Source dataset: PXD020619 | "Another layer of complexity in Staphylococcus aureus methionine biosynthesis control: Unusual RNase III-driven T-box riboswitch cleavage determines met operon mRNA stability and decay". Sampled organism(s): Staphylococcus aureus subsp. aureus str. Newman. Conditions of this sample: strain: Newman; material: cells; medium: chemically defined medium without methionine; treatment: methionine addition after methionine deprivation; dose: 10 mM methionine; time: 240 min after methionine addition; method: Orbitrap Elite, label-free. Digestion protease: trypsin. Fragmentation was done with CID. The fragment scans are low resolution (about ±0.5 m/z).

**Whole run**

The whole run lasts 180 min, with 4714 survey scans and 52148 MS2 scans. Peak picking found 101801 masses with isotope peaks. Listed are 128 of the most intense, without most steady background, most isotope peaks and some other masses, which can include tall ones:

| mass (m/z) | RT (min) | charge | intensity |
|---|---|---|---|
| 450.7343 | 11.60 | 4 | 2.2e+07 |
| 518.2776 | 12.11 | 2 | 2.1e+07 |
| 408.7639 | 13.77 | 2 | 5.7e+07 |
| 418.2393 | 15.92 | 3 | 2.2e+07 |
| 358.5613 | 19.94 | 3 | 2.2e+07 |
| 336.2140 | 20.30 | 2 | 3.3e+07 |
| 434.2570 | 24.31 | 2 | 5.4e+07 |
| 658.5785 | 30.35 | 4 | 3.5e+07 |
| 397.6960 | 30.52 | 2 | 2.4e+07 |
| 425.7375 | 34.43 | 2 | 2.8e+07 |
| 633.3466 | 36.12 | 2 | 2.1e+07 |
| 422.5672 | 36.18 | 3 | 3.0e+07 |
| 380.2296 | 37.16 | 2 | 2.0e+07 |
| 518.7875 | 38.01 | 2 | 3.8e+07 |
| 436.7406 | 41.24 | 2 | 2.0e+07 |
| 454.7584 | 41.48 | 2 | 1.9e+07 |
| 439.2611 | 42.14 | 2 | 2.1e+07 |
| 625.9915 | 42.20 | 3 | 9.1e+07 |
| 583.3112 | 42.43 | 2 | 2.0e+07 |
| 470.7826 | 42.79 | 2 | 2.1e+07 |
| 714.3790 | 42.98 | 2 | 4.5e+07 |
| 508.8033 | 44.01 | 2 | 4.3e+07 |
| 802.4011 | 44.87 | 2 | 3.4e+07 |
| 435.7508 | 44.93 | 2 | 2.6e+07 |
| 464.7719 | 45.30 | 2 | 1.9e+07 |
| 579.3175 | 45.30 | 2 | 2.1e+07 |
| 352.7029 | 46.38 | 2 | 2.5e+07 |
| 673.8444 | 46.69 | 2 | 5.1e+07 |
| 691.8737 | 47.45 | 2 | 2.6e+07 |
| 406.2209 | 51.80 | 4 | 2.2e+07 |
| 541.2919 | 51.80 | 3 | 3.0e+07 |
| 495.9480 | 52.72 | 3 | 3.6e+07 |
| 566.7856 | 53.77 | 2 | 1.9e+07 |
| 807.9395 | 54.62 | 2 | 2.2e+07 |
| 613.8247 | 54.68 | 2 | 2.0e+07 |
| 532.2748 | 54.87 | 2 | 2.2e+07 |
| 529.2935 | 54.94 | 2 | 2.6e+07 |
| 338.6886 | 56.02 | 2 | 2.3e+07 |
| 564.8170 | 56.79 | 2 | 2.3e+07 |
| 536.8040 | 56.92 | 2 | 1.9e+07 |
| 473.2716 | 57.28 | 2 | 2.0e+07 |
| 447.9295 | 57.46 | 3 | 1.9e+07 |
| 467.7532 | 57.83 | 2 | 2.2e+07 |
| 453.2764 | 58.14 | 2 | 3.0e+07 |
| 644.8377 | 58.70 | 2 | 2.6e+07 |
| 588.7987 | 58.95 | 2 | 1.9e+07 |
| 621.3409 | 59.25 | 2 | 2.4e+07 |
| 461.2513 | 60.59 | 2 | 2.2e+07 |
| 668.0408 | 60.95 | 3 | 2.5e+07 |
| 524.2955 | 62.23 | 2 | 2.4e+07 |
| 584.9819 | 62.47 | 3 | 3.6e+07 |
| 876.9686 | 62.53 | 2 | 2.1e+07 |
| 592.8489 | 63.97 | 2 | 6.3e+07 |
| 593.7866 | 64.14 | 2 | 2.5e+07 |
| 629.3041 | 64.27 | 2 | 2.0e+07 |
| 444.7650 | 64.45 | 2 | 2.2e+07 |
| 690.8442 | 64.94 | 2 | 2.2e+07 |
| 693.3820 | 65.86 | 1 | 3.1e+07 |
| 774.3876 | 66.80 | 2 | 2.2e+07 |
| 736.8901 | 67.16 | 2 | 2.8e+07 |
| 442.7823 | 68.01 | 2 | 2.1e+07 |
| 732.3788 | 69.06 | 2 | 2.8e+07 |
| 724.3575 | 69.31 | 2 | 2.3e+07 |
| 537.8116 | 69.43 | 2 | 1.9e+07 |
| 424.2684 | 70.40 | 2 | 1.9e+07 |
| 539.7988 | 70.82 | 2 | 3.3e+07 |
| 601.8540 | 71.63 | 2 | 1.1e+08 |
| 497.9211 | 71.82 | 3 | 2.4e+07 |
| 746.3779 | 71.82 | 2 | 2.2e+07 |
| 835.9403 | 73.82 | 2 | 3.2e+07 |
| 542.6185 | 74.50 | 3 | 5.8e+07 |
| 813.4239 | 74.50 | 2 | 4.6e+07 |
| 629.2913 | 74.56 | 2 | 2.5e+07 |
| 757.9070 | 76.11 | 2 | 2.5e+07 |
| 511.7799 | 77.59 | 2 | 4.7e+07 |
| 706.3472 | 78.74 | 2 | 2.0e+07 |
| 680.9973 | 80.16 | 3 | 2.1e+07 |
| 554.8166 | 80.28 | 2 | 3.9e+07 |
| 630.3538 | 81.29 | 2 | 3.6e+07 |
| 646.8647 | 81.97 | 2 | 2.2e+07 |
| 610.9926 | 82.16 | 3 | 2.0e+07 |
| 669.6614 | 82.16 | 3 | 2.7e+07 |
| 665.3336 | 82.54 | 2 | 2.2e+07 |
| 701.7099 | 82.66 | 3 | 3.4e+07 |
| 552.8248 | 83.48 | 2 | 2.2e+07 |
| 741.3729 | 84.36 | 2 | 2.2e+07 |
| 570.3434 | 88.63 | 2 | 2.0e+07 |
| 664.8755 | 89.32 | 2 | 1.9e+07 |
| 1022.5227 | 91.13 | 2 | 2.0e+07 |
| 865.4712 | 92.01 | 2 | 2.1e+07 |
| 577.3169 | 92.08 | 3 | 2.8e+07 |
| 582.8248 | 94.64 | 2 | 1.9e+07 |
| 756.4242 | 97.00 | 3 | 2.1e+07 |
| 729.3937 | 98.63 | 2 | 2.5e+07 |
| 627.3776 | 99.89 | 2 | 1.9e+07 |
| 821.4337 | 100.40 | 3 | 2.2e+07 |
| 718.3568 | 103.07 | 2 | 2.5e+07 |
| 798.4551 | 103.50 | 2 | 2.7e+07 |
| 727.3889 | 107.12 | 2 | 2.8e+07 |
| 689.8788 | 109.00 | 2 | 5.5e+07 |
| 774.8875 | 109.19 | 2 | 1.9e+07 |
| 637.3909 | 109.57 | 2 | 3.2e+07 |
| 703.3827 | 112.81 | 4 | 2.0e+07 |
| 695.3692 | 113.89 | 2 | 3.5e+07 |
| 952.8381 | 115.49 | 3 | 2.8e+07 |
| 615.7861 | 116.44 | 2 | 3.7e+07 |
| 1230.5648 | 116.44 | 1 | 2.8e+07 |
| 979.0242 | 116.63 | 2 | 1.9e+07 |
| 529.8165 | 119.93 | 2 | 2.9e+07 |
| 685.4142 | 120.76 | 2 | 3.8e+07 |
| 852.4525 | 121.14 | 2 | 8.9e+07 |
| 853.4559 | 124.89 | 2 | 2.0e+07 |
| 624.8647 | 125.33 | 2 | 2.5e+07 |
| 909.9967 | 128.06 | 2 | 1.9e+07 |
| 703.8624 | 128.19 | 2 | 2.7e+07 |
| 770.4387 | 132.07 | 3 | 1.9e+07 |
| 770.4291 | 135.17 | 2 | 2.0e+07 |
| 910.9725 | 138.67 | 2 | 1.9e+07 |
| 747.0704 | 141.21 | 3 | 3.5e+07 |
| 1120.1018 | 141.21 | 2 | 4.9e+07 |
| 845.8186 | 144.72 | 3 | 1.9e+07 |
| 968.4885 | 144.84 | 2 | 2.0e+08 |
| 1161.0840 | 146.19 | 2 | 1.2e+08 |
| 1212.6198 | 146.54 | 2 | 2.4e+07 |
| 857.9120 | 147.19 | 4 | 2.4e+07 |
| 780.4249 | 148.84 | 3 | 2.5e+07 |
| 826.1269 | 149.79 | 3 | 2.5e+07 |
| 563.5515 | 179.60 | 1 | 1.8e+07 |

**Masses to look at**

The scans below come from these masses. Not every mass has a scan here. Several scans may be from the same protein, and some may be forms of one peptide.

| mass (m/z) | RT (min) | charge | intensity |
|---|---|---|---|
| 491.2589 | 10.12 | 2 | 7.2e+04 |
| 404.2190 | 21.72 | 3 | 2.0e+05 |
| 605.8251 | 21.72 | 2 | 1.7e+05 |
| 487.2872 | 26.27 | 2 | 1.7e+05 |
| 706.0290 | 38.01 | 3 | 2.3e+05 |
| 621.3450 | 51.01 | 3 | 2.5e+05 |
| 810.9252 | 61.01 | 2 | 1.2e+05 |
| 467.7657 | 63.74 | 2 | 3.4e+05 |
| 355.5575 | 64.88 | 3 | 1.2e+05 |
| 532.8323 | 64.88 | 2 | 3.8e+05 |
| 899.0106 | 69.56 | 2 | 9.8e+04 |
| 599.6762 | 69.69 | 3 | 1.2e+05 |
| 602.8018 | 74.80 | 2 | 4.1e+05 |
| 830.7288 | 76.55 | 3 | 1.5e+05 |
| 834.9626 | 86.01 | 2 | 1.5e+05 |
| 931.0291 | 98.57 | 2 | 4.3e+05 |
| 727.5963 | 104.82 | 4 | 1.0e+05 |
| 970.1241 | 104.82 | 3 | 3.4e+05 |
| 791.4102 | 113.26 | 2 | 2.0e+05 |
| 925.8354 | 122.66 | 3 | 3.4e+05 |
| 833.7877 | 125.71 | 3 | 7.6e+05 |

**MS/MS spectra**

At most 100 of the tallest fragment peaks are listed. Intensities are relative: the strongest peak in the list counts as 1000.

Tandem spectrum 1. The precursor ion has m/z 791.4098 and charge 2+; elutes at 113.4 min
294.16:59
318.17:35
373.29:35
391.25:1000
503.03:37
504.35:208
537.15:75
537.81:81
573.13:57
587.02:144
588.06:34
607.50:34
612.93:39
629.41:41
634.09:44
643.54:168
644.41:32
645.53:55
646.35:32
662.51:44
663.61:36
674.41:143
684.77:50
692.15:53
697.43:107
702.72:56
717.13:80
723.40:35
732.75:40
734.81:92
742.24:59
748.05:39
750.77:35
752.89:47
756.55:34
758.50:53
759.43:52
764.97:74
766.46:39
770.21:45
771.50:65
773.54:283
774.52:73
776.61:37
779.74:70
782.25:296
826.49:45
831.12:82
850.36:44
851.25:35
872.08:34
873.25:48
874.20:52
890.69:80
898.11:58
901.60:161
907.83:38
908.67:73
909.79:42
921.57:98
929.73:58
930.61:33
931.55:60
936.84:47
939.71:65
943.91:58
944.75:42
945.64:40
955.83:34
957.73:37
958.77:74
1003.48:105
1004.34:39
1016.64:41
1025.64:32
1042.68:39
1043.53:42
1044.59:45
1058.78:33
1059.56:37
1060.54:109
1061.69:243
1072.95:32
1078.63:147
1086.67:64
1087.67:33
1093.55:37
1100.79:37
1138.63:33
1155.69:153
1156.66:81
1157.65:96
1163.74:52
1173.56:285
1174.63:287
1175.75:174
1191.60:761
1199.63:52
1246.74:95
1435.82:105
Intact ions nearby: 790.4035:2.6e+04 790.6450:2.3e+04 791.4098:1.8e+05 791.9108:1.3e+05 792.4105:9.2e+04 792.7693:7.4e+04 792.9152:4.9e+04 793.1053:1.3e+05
Assignment: STFANC(+57.02)INGLIPFK
Match probability: 0.99
Protein: Putative ABC transporter ATP-binding protein SAV2684 (SAV2684, Q99QV7)
Peak identities:
294.16  y2 +FK
391.25  y3 +P
504.35  y4 +I
674.41  y6 +GL
901.60  y8 +IN
1061.69  y9 +C(+57.02)
1246.74  y11 +AN
697.43  y12(2+) +F
1078.63  b10
1191.60  b11 +I
1435.82  b13 +PF
373.29  y3-H2O
771.50  y7-NH3
1044.59  y9-NH3
1157.65  y10-H2O
318.17  b3-H2O
1060.54  b10-H2O
1173.56  b11-H2O
1174.63  b11-NH3
766.46  a7
782.25  p-H2O(2+)

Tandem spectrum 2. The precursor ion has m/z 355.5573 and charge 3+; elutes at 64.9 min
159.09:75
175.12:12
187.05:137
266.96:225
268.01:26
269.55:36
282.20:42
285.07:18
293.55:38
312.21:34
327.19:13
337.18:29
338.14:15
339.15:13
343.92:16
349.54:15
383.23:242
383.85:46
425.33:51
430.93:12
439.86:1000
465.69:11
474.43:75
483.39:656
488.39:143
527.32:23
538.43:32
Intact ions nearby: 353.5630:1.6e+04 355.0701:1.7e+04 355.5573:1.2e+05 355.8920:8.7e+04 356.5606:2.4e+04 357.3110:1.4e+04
Assignment: VSLGGILIHR
Match probability: 0.99
Protein: Putative ABC transporter ATP-binding protein SAV2684 (SAV2684, Q99QV7)
Peak identities:
312.21  y2 +HR
425.33  y3 +I
538.43  y4 +L
383.23  y7(2+) +GGI
439.86  y8(2+) +L
483.39  y9(2+) +S
187.05  b2 +VS
527.32  b6
474.43  y9-H2O(2+)
282.20  b3-H2O
159.09  a2

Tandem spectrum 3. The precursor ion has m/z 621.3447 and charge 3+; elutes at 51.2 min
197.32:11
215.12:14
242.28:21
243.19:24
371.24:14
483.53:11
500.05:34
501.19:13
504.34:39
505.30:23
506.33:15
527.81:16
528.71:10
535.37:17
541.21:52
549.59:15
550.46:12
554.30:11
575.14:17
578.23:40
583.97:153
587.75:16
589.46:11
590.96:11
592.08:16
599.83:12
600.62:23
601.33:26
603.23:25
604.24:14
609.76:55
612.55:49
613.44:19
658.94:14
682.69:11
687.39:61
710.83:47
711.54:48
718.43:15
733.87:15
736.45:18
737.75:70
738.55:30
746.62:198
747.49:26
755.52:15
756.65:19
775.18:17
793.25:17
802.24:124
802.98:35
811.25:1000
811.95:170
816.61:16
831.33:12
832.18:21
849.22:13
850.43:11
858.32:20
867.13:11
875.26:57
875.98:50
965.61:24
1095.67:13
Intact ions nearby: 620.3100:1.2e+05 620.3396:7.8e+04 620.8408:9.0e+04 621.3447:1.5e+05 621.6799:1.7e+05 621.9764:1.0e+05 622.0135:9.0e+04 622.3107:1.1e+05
Assignment: LKEAGIREPLYC(+57.02)TALK
Match probability: 0.99
Protein: Putative ABC transporter ATP-binding protein SAV2684 (SAV2684, Q99QV7)
Peak identities:
965.61  y8
710.83  y12(2+)
746.62  y13(2+) +A
811.25  y14(2+) +E
541.21  y14(3+)
875.26  y15(2+) +K
583.97  y15(3+)
612.55  b6
858.32  b15(2+)
243.19  y2-NH3
802.24  b14(2+) or y14-H2O(2+)
613.44  b6 iso1

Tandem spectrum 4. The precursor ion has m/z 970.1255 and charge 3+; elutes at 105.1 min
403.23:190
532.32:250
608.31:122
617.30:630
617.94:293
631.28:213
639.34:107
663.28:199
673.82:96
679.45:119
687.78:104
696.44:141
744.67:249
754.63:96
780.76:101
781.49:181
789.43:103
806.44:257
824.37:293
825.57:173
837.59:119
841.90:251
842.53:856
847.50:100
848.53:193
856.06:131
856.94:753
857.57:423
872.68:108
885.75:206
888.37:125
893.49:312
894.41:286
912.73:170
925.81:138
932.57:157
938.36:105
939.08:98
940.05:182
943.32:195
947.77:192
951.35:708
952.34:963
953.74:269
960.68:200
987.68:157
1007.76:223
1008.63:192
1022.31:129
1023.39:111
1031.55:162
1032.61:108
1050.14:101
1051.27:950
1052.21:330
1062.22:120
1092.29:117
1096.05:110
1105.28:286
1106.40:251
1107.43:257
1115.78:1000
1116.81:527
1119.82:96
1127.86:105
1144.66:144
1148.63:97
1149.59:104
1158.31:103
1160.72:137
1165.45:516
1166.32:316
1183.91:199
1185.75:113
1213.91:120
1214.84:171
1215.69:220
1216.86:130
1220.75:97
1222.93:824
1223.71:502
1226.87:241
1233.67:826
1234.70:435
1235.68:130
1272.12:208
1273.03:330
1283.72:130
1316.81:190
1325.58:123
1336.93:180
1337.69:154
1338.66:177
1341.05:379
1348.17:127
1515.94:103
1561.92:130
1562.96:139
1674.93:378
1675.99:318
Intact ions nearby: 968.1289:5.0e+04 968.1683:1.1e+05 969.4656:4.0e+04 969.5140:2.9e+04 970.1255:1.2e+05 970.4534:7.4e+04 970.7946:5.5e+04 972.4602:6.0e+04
Assignment: YAEVDVESIDNLAN(+0.98)LRDVC(+57.02)MSEHVK via the M+1 peak
Match probability: 0.70
Could also be: YAEVDVESIDN(+0.98)LANLRDVC(+57.02)MSEHVK via the M+1 peak 0.15; YAEVDVESIDNLANLRDVC(+57.02)MSEHVK via the M+2 peak 0.05
Deamidation and a 13C precursor both add about 1 Da.
Protein: Putative ABC transporter ATP-binding protein SAV2684 (SAV2684, Q99QV7)
Peak identities, assuming the first:
780.76  y13(2+)
951.35  y16(2+) +DNL
1051.27  y18(2+) +SI
1115.78  y19(2+) +E
1165.45  y20(2+) +V
1222.93  y21(2+) +D
1273.03  y22(2+) +V
806.44  b7
893.49  b8 +S
824.37  b15(2+)
744.67  y19(3+) or y12(2+)

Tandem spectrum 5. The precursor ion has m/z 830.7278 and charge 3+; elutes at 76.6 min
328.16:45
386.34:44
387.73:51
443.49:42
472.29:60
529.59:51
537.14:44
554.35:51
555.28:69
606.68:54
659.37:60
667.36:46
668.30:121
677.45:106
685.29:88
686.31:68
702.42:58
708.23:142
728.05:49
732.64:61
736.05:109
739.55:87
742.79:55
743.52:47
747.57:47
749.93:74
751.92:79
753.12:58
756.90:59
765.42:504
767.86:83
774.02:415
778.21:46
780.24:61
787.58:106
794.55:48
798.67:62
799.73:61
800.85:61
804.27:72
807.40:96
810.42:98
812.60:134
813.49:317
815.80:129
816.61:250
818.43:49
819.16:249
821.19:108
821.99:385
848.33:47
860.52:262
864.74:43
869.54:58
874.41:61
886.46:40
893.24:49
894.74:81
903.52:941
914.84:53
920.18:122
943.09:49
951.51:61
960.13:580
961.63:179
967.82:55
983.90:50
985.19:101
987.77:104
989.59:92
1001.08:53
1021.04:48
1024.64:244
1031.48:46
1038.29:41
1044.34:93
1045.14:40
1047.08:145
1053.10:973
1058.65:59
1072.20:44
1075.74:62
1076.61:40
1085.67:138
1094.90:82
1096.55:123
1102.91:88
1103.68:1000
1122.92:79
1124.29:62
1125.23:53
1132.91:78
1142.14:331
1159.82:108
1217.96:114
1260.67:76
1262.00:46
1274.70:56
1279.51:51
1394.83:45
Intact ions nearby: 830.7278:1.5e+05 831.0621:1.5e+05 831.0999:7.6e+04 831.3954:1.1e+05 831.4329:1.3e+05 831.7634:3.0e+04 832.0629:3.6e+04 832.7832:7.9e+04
Assignment: GNITGELYINNQDATVSC(+57.02)LHDR
Match probability: 0.99
Protein: Putative ABC transporter ATP-binding protein SAV2684 (SAV2684, Q99QV7)
Peak identities:
787.58  y6
886.46  y7 +V
765.42  y13(2+)
821.99  y14(2+) +I
903.52  y15(2+) +Y
960.13  y16(2+) +L
1024.64  y17(2+) +E
1053.10  y18(2+) +G
1103.68  y19(2+) +T
736.05  y19(3+)
774.02  y20(3+) +I
386.34  b4
685.29  b7 +GEL
848.33  b8 +Y
961.63  b9 +I
1075.74  b10 +N
554.35  b6-H2O
555.28  b6-NH3
667.36  b7-H2O
668.30  b7-NH3
708.23  y12(2+) or b13-H2O(2+)
1076.61  b10 iso1

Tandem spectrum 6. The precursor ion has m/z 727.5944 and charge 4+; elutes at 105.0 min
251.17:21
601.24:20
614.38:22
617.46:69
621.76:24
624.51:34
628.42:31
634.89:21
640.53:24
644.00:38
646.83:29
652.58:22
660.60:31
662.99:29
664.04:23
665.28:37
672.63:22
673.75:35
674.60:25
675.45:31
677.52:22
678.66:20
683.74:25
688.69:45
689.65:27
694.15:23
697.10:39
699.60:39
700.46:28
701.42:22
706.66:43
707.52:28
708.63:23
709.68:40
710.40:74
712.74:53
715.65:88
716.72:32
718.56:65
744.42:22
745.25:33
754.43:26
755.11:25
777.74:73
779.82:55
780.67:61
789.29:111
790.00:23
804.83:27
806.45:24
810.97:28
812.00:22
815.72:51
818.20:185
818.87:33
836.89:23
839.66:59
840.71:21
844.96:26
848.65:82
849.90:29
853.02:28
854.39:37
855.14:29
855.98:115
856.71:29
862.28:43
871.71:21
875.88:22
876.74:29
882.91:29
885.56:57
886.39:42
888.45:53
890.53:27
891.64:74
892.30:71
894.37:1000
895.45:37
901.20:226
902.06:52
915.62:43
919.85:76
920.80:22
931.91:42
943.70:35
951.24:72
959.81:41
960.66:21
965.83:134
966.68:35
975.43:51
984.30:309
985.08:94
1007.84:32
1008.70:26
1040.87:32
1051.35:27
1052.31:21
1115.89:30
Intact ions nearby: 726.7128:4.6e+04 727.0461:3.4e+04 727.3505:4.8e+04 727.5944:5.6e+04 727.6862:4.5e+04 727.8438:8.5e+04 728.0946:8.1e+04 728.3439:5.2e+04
Assignment: YAEVDVESIDN(+0.98)LANLRDVC(+57.02)MSEHVK
Match probability: 0.45
Could also be: YAEVDVESIDNLAN(+0.98)LRDVC(+57.02)MSEHVK 0.30
These differ only in where the modification sits.
Protein: Putative ABC transporter ATP-binding protein SAV2684 (SAV2684, Q99QV7), if the peptide is right
Peak identities, assuming the first:
894.37  y15(2+)
848.65  y22(3+)
806.45  b7
789.29  b7-NH3

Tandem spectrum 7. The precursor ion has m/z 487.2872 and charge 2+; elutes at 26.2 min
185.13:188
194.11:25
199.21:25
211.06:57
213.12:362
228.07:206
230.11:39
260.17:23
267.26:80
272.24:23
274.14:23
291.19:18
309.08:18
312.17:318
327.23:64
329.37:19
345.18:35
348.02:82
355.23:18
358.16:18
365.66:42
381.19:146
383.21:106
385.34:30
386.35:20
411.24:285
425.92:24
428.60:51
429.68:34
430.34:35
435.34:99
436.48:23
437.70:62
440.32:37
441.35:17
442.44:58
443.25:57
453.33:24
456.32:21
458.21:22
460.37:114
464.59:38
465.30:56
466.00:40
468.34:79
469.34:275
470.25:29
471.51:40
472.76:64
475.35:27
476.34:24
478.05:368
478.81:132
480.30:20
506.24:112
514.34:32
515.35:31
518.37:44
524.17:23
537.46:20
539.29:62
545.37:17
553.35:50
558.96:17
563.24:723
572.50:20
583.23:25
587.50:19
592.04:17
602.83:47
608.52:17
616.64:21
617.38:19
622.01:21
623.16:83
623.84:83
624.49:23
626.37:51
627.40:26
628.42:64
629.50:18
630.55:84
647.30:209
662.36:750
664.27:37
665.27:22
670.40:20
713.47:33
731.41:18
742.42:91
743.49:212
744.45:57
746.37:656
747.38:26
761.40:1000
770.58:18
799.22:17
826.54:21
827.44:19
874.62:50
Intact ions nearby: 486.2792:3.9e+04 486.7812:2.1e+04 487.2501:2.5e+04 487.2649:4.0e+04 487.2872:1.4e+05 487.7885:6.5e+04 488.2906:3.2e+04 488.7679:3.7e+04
Assignment: VLVVGASGSGK
Match probability: 0.99
Protein: Putative ABC transporter ATP-binding protein SAV2684 (SAV2684, Q99QV7)
Peak identities:
348.02  y4
435.34  y5 +S
506.24  y6 +A
563.24  y7 +G
662.36  y8 +V
761.40  y9 +V
381.19  y9(2+)
213.12  b2 +VL
312.17  b3 +V
411.24  b4 +V
468.34  b5 +G
539.29  b6 +A
626.37  b7 +S
274.14  y3-NH3
185.13  a2
383.21  a4
742.42  a9
478.05  p-H2O(2+)
436.48  y5 iso1
627.40  b7 iso1

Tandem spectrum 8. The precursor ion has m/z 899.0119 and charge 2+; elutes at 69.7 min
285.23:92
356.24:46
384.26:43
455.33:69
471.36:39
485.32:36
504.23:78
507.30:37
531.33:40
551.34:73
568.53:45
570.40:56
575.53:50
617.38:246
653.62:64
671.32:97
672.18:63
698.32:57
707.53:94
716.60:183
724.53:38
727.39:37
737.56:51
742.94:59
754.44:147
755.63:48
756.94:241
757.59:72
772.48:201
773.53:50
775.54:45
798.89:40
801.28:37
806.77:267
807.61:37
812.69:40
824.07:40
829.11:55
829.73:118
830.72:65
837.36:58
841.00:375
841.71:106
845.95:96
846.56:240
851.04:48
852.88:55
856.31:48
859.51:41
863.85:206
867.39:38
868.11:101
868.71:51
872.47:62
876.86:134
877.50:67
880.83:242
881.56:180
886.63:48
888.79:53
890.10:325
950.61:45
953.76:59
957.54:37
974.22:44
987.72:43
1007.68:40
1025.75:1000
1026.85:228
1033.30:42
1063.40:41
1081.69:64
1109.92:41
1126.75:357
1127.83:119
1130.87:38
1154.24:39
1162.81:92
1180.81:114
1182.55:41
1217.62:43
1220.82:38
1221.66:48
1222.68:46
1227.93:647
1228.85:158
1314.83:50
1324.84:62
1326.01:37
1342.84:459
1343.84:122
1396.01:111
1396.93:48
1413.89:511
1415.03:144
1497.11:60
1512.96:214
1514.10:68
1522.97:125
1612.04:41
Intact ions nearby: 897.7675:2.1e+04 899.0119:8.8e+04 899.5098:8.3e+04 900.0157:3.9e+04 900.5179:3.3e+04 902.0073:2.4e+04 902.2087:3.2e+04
Assignment: GQVVADTTPVLVLNDKK
Match probability: 0.99
Protein: a variant or close relative of Putative ABC transporter ATP-binding protein SAV2684 (SAV2684, Q99QV7)
Peak identities:
617.38  y5
716.60  y6 +V
829.73  y7 +L
1025.75  y9 +PV
1126.75  y10 +T
1227.93  y11 +T
1342.84  y12 +D
1413.89  y13 +A
707.53  y13(2+)
1512.96  y14 +V
756.94  y14(2+)
1612.04  y15 +V
806.77  y15(2+)
285.23  b3 +GQV
384.26  b4 +V
455.33  b5 +A
570.40  b6 +D
671.32  b7 +T
772.48  b8 +T
1081.69  b11 +PVL
1180.81  b12 +V
1522.97  b15 +LND
1007.68  y9-H2O
1324.84  y12-H2O
754.44  b8-H2O
950.61  b10-H2O
1162.81  b12-H2O
356.24  a4
890.10  p-H2O(2+)
755.63  b8-H2O iso1
773.53  b8 iso1
830.72  y7 iso1
1026.85  y9 iso1
1127.83  y10 iso1
1228.85  y11 iso1
1326.01  y12-H2O iso1
1343.84  y12 iso1
1415.03  y13 iso1
1514.10  y14 iso1

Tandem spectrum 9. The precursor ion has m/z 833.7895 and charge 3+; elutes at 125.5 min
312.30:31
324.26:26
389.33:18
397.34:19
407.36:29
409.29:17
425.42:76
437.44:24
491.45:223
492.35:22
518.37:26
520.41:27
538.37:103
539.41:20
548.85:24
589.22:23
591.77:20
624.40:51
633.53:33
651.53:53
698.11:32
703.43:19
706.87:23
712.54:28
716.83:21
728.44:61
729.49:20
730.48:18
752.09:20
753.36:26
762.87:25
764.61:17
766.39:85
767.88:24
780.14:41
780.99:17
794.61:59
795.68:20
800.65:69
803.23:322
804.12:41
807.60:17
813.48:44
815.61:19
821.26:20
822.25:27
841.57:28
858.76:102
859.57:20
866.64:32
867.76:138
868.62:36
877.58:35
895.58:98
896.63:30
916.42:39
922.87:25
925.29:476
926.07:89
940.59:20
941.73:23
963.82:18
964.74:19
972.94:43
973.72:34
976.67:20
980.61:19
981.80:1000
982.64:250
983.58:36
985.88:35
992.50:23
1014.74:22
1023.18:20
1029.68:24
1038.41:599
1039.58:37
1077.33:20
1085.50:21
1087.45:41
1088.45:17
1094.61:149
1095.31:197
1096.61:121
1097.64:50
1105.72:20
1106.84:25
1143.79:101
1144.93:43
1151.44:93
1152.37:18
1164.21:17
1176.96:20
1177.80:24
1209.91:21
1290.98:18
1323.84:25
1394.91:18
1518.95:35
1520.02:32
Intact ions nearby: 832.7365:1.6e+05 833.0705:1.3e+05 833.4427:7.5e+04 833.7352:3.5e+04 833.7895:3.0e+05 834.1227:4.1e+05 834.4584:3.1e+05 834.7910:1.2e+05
Assignment: TPILILDEPLANLDPATGHETLR
Match probability: 0.99
Protein: Putative ABC transporter ATP-binding protein SAV2684 (SAV2684, Q99QV7)
Peak identities:
389.33  y3 +TLR
518.37  y4 +E
712.54  y6 +GH
813.48  y7 +T
491.45  y9(2+) +PA
1096.61  y10 +D
548.85  y10(2+)
1323.84  y12 +NL
698.11  y13(2+) +A
803.23  y15(2+) +PL
867.76  y16(2+) +E
925.29  y17(2+) +D
981.80  y18(2+) +L
1038.41  y19(2+) +I
1094.61  y20(2+) +L
1151.44  y21(2+) +I
312.30  b3 +TPI
425.42  b4 +L
538.37  b5 +I
651.53  b6 +L
766.39  b7 +D
895.58  b8 +E
1105.72  b10 +PL
1518.95  b14
1106.84  b21(2+)
858.76  y16-H2O(2+)
520.41  b5-H2O
633.53  b6-H2O
877.58  b8-H2O
539.41  b5 iso1
896.63  b8 iso1
1520.02  b14 iso1

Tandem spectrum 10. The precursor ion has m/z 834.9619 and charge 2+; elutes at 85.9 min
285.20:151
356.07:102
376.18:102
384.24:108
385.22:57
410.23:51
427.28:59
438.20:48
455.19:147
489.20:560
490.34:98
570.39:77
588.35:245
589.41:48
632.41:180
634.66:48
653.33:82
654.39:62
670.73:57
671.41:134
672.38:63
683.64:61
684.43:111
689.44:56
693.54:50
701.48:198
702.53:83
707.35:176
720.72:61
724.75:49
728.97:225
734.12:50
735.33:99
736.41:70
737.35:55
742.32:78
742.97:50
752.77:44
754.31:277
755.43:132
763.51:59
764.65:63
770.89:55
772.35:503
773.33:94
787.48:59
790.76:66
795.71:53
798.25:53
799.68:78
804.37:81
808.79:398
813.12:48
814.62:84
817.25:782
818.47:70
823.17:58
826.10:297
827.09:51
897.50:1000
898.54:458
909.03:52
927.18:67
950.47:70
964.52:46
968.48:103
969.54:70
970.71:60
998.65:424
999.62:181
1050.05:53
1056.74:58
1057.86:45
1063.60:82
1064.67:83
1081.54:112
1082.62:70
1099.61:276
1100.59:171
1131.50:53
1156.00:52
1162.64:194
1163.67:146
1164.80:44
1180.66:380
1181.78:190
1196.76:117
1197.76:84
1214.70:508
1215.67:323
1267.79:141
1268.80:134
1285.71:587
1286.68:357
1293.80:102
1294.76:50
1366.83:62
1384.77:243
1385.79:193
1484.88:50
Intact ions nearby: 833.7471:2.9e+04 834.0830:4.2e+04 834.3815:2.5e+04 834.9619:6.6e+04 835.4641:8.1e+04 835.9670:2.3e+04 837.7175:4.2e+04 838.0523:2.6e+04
Compared with scan 8, this peptide measures about 128.10 Da lighter. Shared peaks include that scan's b3, b4, b5, b7, b8, b11 and b12. Moved by the same mass: that scan's y5 to 489.20 (y4 here), y6 to 588.35 (y5 here), y7 to 701.48 (y6 here), y9 to 897.50 (y8 here), y10 to 998.65 (y9 here).
Assignment: GQVVADTTPVLVLNDK
Match probability: 0.99
Protein: a variant or close relative of Putative ABC transporter ATP-binding protein SAV2684 (SAV2684, Q99QV7)
Peak identities:
376.18  y3 +NDK
489.20  y4 +L
588.35  y5 +V
701.48  y6 +L
897.50  y8 +PV
998.65  y9 +T
1099.61  y10 +T
1214.70  y11 +D
1285.71  y12 +A
1384.77  y13 +V
285.20  b3 +GQV
384.24  b4 +V
455.19  b5 +A
671.41  b7 +DT
772.35  b8 +T
968.48  b10 +PV
1081.54  b11 +L
1180.66  b12 +V
1293.80  b13 +L
684.43  y6-NH3
1267.79  y12-H2O
1366.83  y13-H2O
438.20  b5-NH3
653.33  b7-H2O
754.31  b8-H2O
950.47  b10-H2O
1063.60  b11-H2O
1162.64  b12-H2O
427.28  a5
826.10  p-H2O(2+)
490.34  y4 iso1
589.41  y5 iso1
672.38  b7 iso1
702.53  y6 iso1
755.43  b8-H2O iso1
773.33  b8 iso1
898.54  y8 iso1
969.54  b10 iso1
999.62  y9 iso1
1100.59  y10 iso1
1181.78  b12 iso1
1215.67  y11 iso1
1268.80  y12-H2O iso1
1286.68  y12 iso1
1294.76  b13 iso1
1385.79  y13 iso1

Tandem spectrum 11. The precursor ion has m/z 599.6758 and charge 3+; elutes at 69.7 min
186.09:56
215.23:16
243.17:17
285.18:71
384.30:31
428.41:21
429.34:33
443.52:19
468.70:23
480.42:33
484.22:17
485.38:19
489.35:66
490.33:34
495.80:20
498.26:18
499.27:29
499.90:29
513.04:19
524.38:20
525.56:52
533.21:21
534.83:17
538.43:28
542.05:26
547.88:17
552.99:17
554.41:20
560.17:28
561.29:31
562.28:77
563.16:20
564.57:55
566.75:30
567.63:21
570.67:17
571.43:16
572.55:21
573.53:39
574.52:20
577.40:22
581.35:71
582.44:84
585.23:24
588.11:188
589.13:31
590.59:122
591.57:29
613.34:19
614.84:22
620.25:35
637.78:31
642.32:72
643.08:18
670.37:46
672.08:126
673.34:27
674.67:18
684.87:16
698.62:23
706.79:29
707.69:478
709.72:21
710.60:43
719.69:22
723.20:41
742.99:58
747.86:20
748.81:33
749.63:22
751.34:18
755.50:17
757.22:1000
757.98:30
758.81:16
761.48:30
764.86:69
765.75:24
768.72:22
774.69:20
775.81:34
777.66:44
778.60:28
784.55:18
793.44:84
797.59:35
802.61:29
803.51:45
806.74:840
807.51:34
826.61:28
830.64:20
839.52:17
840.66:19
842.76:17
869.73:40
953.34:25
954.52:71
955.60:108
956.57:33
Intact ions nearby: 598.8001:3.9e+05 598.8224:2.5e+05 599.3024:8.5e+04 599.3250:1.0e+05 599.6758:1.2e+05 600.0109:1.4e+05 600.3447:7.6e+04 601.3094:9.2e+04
Same neutral mass as scan 8, in a different charge state and at about the same time. The peaks in common include that scan's b3, b4, y13(2+), y14(2+) and y15(2+).
Assignment: GQVVADTTPVLVLNDKK
Match probability: 0.90
Protein: a variant or close relative of Putative ABC transporter ATP-binding protein SAV2684 (SAV2684, Q99QV7)
Peak identities:
672.08  y12(2+)
707.69  y13(2+) +A
757.22  y14(2+) +V
806.74  y15(2+) +V
186.09  b2 +GQ
285.18  b3 +V
384.30  b4 +V
590.59  b12(2+)

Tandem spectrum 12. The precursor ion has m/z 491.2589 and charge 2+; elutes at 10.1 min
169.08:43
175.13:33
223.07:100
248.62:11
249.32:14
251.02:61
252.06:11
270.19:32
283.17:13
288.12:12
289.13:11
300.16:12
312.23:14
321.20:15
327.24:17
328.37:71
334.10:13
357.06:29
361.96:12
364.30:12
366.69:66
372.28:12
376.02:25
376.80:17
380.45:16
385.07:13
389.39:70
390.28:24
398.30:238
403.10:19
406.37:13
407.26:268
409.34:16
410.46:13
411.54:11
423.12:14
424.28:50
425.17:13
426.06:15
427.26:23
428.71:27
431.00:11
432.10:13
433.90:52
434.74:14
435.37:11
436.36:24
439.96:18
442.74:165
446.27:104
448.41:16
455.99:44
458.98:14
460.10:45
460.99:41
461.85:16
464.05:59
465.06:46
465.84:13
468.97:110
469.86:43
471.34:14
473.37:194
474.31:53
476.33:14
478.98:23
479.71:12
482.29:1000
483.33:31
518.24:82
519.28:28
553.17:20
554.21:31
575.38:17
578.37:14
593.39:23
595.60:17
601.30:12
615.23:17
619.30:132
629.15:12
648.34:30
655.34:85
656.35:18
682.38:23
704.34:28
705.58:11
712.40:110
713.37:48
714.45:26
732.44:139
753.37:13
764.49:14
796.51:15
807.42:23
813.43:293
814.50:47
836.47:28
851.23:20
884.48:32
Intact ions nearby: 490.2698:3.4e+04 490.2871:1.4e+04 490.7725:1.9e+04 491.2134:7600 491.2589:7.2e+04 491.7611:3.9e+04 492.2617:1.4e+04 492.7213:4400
Relative to scan 9, this peptide measures about 1517.84 Da lighter. Recurring here: scan 9's y3, y4, y6 and y7.
Assignment: PATGHETLR
Match probability: 0.99
Protein: Putative ABC transporter ATP-binding protein SAV2684 (SAV2684, Q99QV7)
Peak identities:
175.13  y1 +R
389.39  y3 +TL
518.24  y4 +E
655.34  y5 +H
712.40  y6 +G
813.43  y7 +T
407.26  y7(2+)
884.48  y8 +A
442.74  y8(2+)
169.08  b2 +PA
593.39  b6
807.42  b8 +TL
398.30  y7-H2O(2+)
446.27  b5-H2O
482.29  p-H2O(2+)
390.28  y3 iso1
519.28  y4 iso1
656.35  y5 iso1
713.37  y6 iso1
814.50  y7 iso1

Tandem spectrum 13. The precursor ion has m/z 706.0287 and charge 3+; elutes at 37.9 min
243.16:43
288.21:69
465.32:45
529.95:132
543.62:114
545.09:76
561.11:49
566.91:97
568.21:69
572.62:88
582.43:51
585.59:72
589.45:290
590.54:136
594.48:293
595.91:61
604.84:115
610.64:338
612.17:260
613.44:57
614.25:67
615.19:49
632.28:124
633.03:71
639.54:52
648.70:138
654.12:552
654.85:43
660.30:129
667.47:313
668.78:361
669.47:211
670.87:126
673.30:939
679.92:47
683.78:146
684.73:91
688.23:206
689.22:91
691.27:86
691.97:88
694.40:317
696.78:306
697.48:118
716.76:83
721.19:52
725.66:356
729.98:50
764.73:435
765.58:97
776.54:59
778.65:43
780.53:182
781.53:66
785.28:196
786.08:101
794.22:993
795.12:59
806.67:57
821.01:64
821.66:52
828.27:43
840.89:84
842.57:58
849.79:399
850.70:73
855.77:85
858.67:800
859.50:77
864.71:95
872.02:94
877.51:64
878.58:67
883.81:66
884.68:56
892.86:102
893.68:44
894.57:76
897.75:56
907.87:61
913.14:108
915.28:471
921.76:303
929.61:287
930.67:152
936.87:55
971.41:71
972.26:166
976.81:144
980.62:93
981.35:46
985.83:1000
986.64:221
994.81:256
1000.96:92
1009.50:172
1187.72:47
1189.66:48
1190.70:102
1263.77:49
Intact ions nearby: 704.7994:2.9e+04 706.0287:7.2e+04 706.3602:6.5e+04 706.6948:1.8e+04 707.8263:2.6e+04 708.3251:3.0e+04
Assignment: VGMIEHLNHRPQDLSGGQK
Match probability: 0.99
Protein: Putative ABC transporter ATP-binding protein SAV2684 (SAV2684, Q99QV7)
Peak identities:
589.45  y6
929.61  y9 +PQD
465.32  y9(2+)
543.62  y10(2+) +R
612.17  y11(2+) +H
668.78  y12(2+) +N
725.66  y13(2+) +L
794.22  y14(2+) +H
529.95  y14(3+)
858.67  y15(2+) +E
915.28  y16(2+) +I
610.64  y16(3+)
980.62  y17(2+) +M
654.12  y17(3+)
1009.50  y18(2+) +G
673.30  y18(3+)
288.21  b3 +VGM
667.47  b6 +IEH
780.53  b7 +L
894.57  b8 +N
1187.72  b10 +HR
594.48  b10(2+)
764.73  b13(2+) +PQD
821.01  b14(2+) +L
864.71  b15(2+) +S
921.76  b17(2+) +GG
985.83  b18(2+) +Q
877.51  b8-NH3
855.77  b15-H2O(2+)
976.81  b18-H2O(2+)
590.54  y6 iso1
781.53  b7 iso1
930.67  y9 iso1

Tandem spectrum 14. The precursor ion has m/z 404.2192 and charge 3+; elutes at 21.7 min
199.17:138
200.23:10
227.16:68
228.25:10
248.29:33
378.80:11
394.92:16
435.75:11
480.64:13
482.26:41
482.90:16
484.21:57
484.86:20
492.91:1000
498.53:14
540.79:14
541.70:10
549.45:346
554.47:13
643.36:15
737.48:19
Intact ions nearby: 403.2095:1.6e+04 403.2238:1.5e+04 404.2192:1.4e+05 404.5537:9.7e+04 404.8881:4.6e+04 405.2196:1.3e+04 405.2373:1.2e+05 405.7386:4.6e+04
Assignment: LLNNIHEETK
Match probability: 0.99
Protein: Putative ABC transporter ATP-binding protein SAV2684 (SAV2684, Q99QV7)
Peak identities:
248.29  y2 +TK
643.36  y5 +HEE
492.91  y8(2+) +NNI
549.45  y9(2+) +L
227.16  b2 +LL
482.26  b8(2+)
199.17  a2

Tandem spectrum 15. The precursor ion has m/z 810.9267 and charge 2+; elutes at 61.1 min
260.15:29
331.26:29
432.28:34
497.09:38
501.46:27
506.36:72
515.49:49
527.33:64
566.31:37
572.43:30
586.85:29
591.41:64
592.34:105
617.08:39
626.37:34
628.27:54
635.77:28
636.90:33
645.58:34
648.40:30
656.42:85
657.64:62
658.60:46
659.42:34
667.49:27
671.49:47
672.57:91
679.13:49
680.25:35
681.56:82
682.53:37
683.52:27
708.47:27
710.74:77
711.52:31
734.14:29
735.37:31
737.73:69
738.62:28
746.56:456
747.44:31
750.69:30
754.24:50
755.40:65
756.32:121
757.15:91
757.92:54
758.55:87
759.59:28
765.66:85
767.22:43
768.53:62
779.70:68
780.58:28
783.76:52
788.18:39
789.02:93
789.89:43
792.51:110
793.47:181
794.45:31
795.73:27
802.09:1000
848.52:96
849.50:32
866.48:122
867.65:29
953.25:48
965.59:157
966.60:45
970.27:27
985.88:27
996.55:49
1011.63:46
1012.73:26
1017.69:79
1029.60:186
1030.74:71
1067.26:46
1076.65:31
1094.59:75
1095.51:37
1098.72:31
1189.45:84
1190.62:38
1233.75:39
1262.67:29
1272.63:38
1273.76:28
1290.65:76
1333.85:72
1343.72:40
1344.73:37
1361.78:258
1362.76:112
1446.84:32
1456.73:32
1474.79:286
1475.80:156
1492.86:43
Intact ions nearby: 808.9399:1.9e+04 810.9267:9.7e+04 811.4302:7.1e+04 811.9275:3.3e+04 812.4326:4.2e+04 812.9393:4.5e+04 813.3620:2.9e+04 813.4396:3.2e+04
Assignment: EAGIREPLYC(+57.02)TALK
Match probability: 0.99
Protein: Putative ABC transporter ATP-binding protein SAV2684 (SAV2684, Q99QV7)
Peak identities:
260.15  y2 +LK
331.26  y3 +A
432.28  y4 +T
592.34  y5 +C(+57.02)
755.40  y6 +Y
965.59  y8 +PL
1094.59  y9 +E
746.56  y13(2+)
527.33  b5
656.42  b6 +E
866.48  b8 +PL
1029.60  b9 +Y
1290.65  b11 +C(+57.02)T
1361.78  b12 +A
681.56  b12(2+)
1474.79  b13 +L
1076.65  y9-H2O
1233.75  y10-NH3
735.37  b7-H2O
848.52  b8-H2O
1011.63  b9-H2O
1272.63  b11-H2O
1343.72  b12-H2O
672.57  b12-H2O(2+)
1456.73  b13-H2O
1262.67  a11
1446.84  a13
802.09  p-H2O(2+)
867.65  b8 iso1
966.60  y8 iso1
1012.73  b9-H2O iso1
1030.74  b9 iso1
1095.51  y9 iso1
1362.76  b12 iso1
1475.80  b13 iso1

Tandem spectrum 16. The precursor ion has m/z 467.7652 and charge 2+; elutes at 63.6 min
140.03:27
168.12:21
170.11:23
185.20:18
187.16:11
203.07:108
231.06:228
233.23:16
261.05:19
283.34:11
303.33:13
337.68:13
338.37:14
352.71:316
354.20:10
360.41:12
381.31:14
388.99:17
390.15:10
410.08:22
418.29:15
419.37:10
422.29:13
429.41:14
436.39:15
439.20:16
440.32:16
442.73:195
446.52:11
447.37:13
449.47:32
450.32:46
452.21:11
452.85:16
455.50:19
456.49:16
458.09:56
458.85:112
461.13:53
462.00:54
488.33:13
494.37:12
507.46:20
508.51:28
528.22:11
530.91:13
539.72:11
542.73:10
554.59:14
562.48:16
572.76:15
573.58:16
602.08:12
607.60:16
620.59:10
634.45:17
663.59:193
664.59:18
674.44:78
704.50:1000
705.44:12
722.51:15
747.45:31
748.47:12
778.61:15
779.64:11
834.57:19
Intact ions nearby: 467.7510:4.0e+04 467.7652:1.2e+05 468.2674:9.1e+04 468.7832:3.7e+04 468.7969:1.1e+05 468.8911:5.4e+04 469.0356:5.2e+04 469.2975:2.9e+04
Assignment: TEPIISFK
Match probability: 0.25
Protein: Putative ABC transporter ATP-binding protein SAV2684 (SAV2684, Q99QV7), if the peptide is right
Peak identities:
704.50  y6
352.71  y6(2+)
231.06  b2 +TE
203.07  a2
458.85  p-H2O(2+)
705.44  y6 iso1

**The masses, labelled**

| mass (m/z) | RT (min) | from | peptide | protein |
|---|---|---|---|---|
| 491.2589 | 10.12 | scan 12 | PATGHETLR | SAV2684 |
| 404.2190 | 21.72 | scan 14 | LLNNIHEETK | SAV2684 |
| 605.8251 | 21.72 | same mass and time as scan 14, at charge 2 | LLNNIHEETK | SAV2684 |
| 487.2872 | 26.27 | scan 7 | VLVVGASGSGK | SAV2684 |
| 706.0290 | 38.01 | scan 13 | VGMIEHLNHRPQDLSGGQK | SAV2684 |
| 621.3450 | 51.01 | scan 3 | LKEAGIREPLYC(+57.02)TALK | SAV2684 |
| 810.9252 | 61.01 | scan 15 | EAGIREPLYC(+57.02)TALK | SAV2684 |
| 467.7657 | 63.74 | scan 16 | TEPIISFK (only a guess) | SAV2684, if the peptide is right |
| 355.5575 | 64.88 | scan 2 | VSLGGILIHR | SAV2684 |
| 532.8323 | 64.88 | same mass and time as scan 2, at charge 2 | VSLGGILIHR | SAV2684 |
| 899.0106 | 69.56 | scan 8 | GQVVADTTPVLVLNDKK | a variant or close relative of SAV2684 |
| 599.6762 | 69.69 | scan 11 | GQVVADTTPVLVLNDKK | a variant or close relative of SAV2684 |
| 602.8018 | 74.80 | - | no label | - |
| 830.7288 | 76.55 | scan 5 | GNITGELYINNQDATVSC(+57.02)LHDR | SAV2684 |
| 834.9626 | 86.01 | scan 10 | GQVVADTTPVLVLNDK | a variant or close relative of SAV2684 |
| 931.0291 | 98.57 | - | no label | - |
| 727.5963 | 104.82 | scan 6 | YAEVDVESIDN(+0.98)LANLRDVC(+57.02)MSEHVK (only a guess) | SAV2684, if the peptide is right |
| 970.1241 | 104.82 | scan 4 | YAEVDVESIDNLAN(+0.98)LRDVC(+57.02)MSEHVK via the M+1 peak (uncertain) | SAV2684 |
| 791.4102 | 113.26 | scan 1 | STFANC(+57.02)INGLIPFK | SAV2684 |
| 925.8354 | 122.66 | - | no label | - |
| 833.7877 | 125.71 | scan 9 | TPILILDEPLANLDPATGHETLR | SAV2684 |

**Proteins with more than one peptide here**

- Scans 1, 2, 3, 4, 5, 7, 8, 9, 10, 11, 12, 13, 14 and 15: 13 peptides of Putative ABC transporter ATP-binding protein SAV2684 (SAV2684, Q99QV7) or of its close relatives. Scans 6 and 16 may belong here too.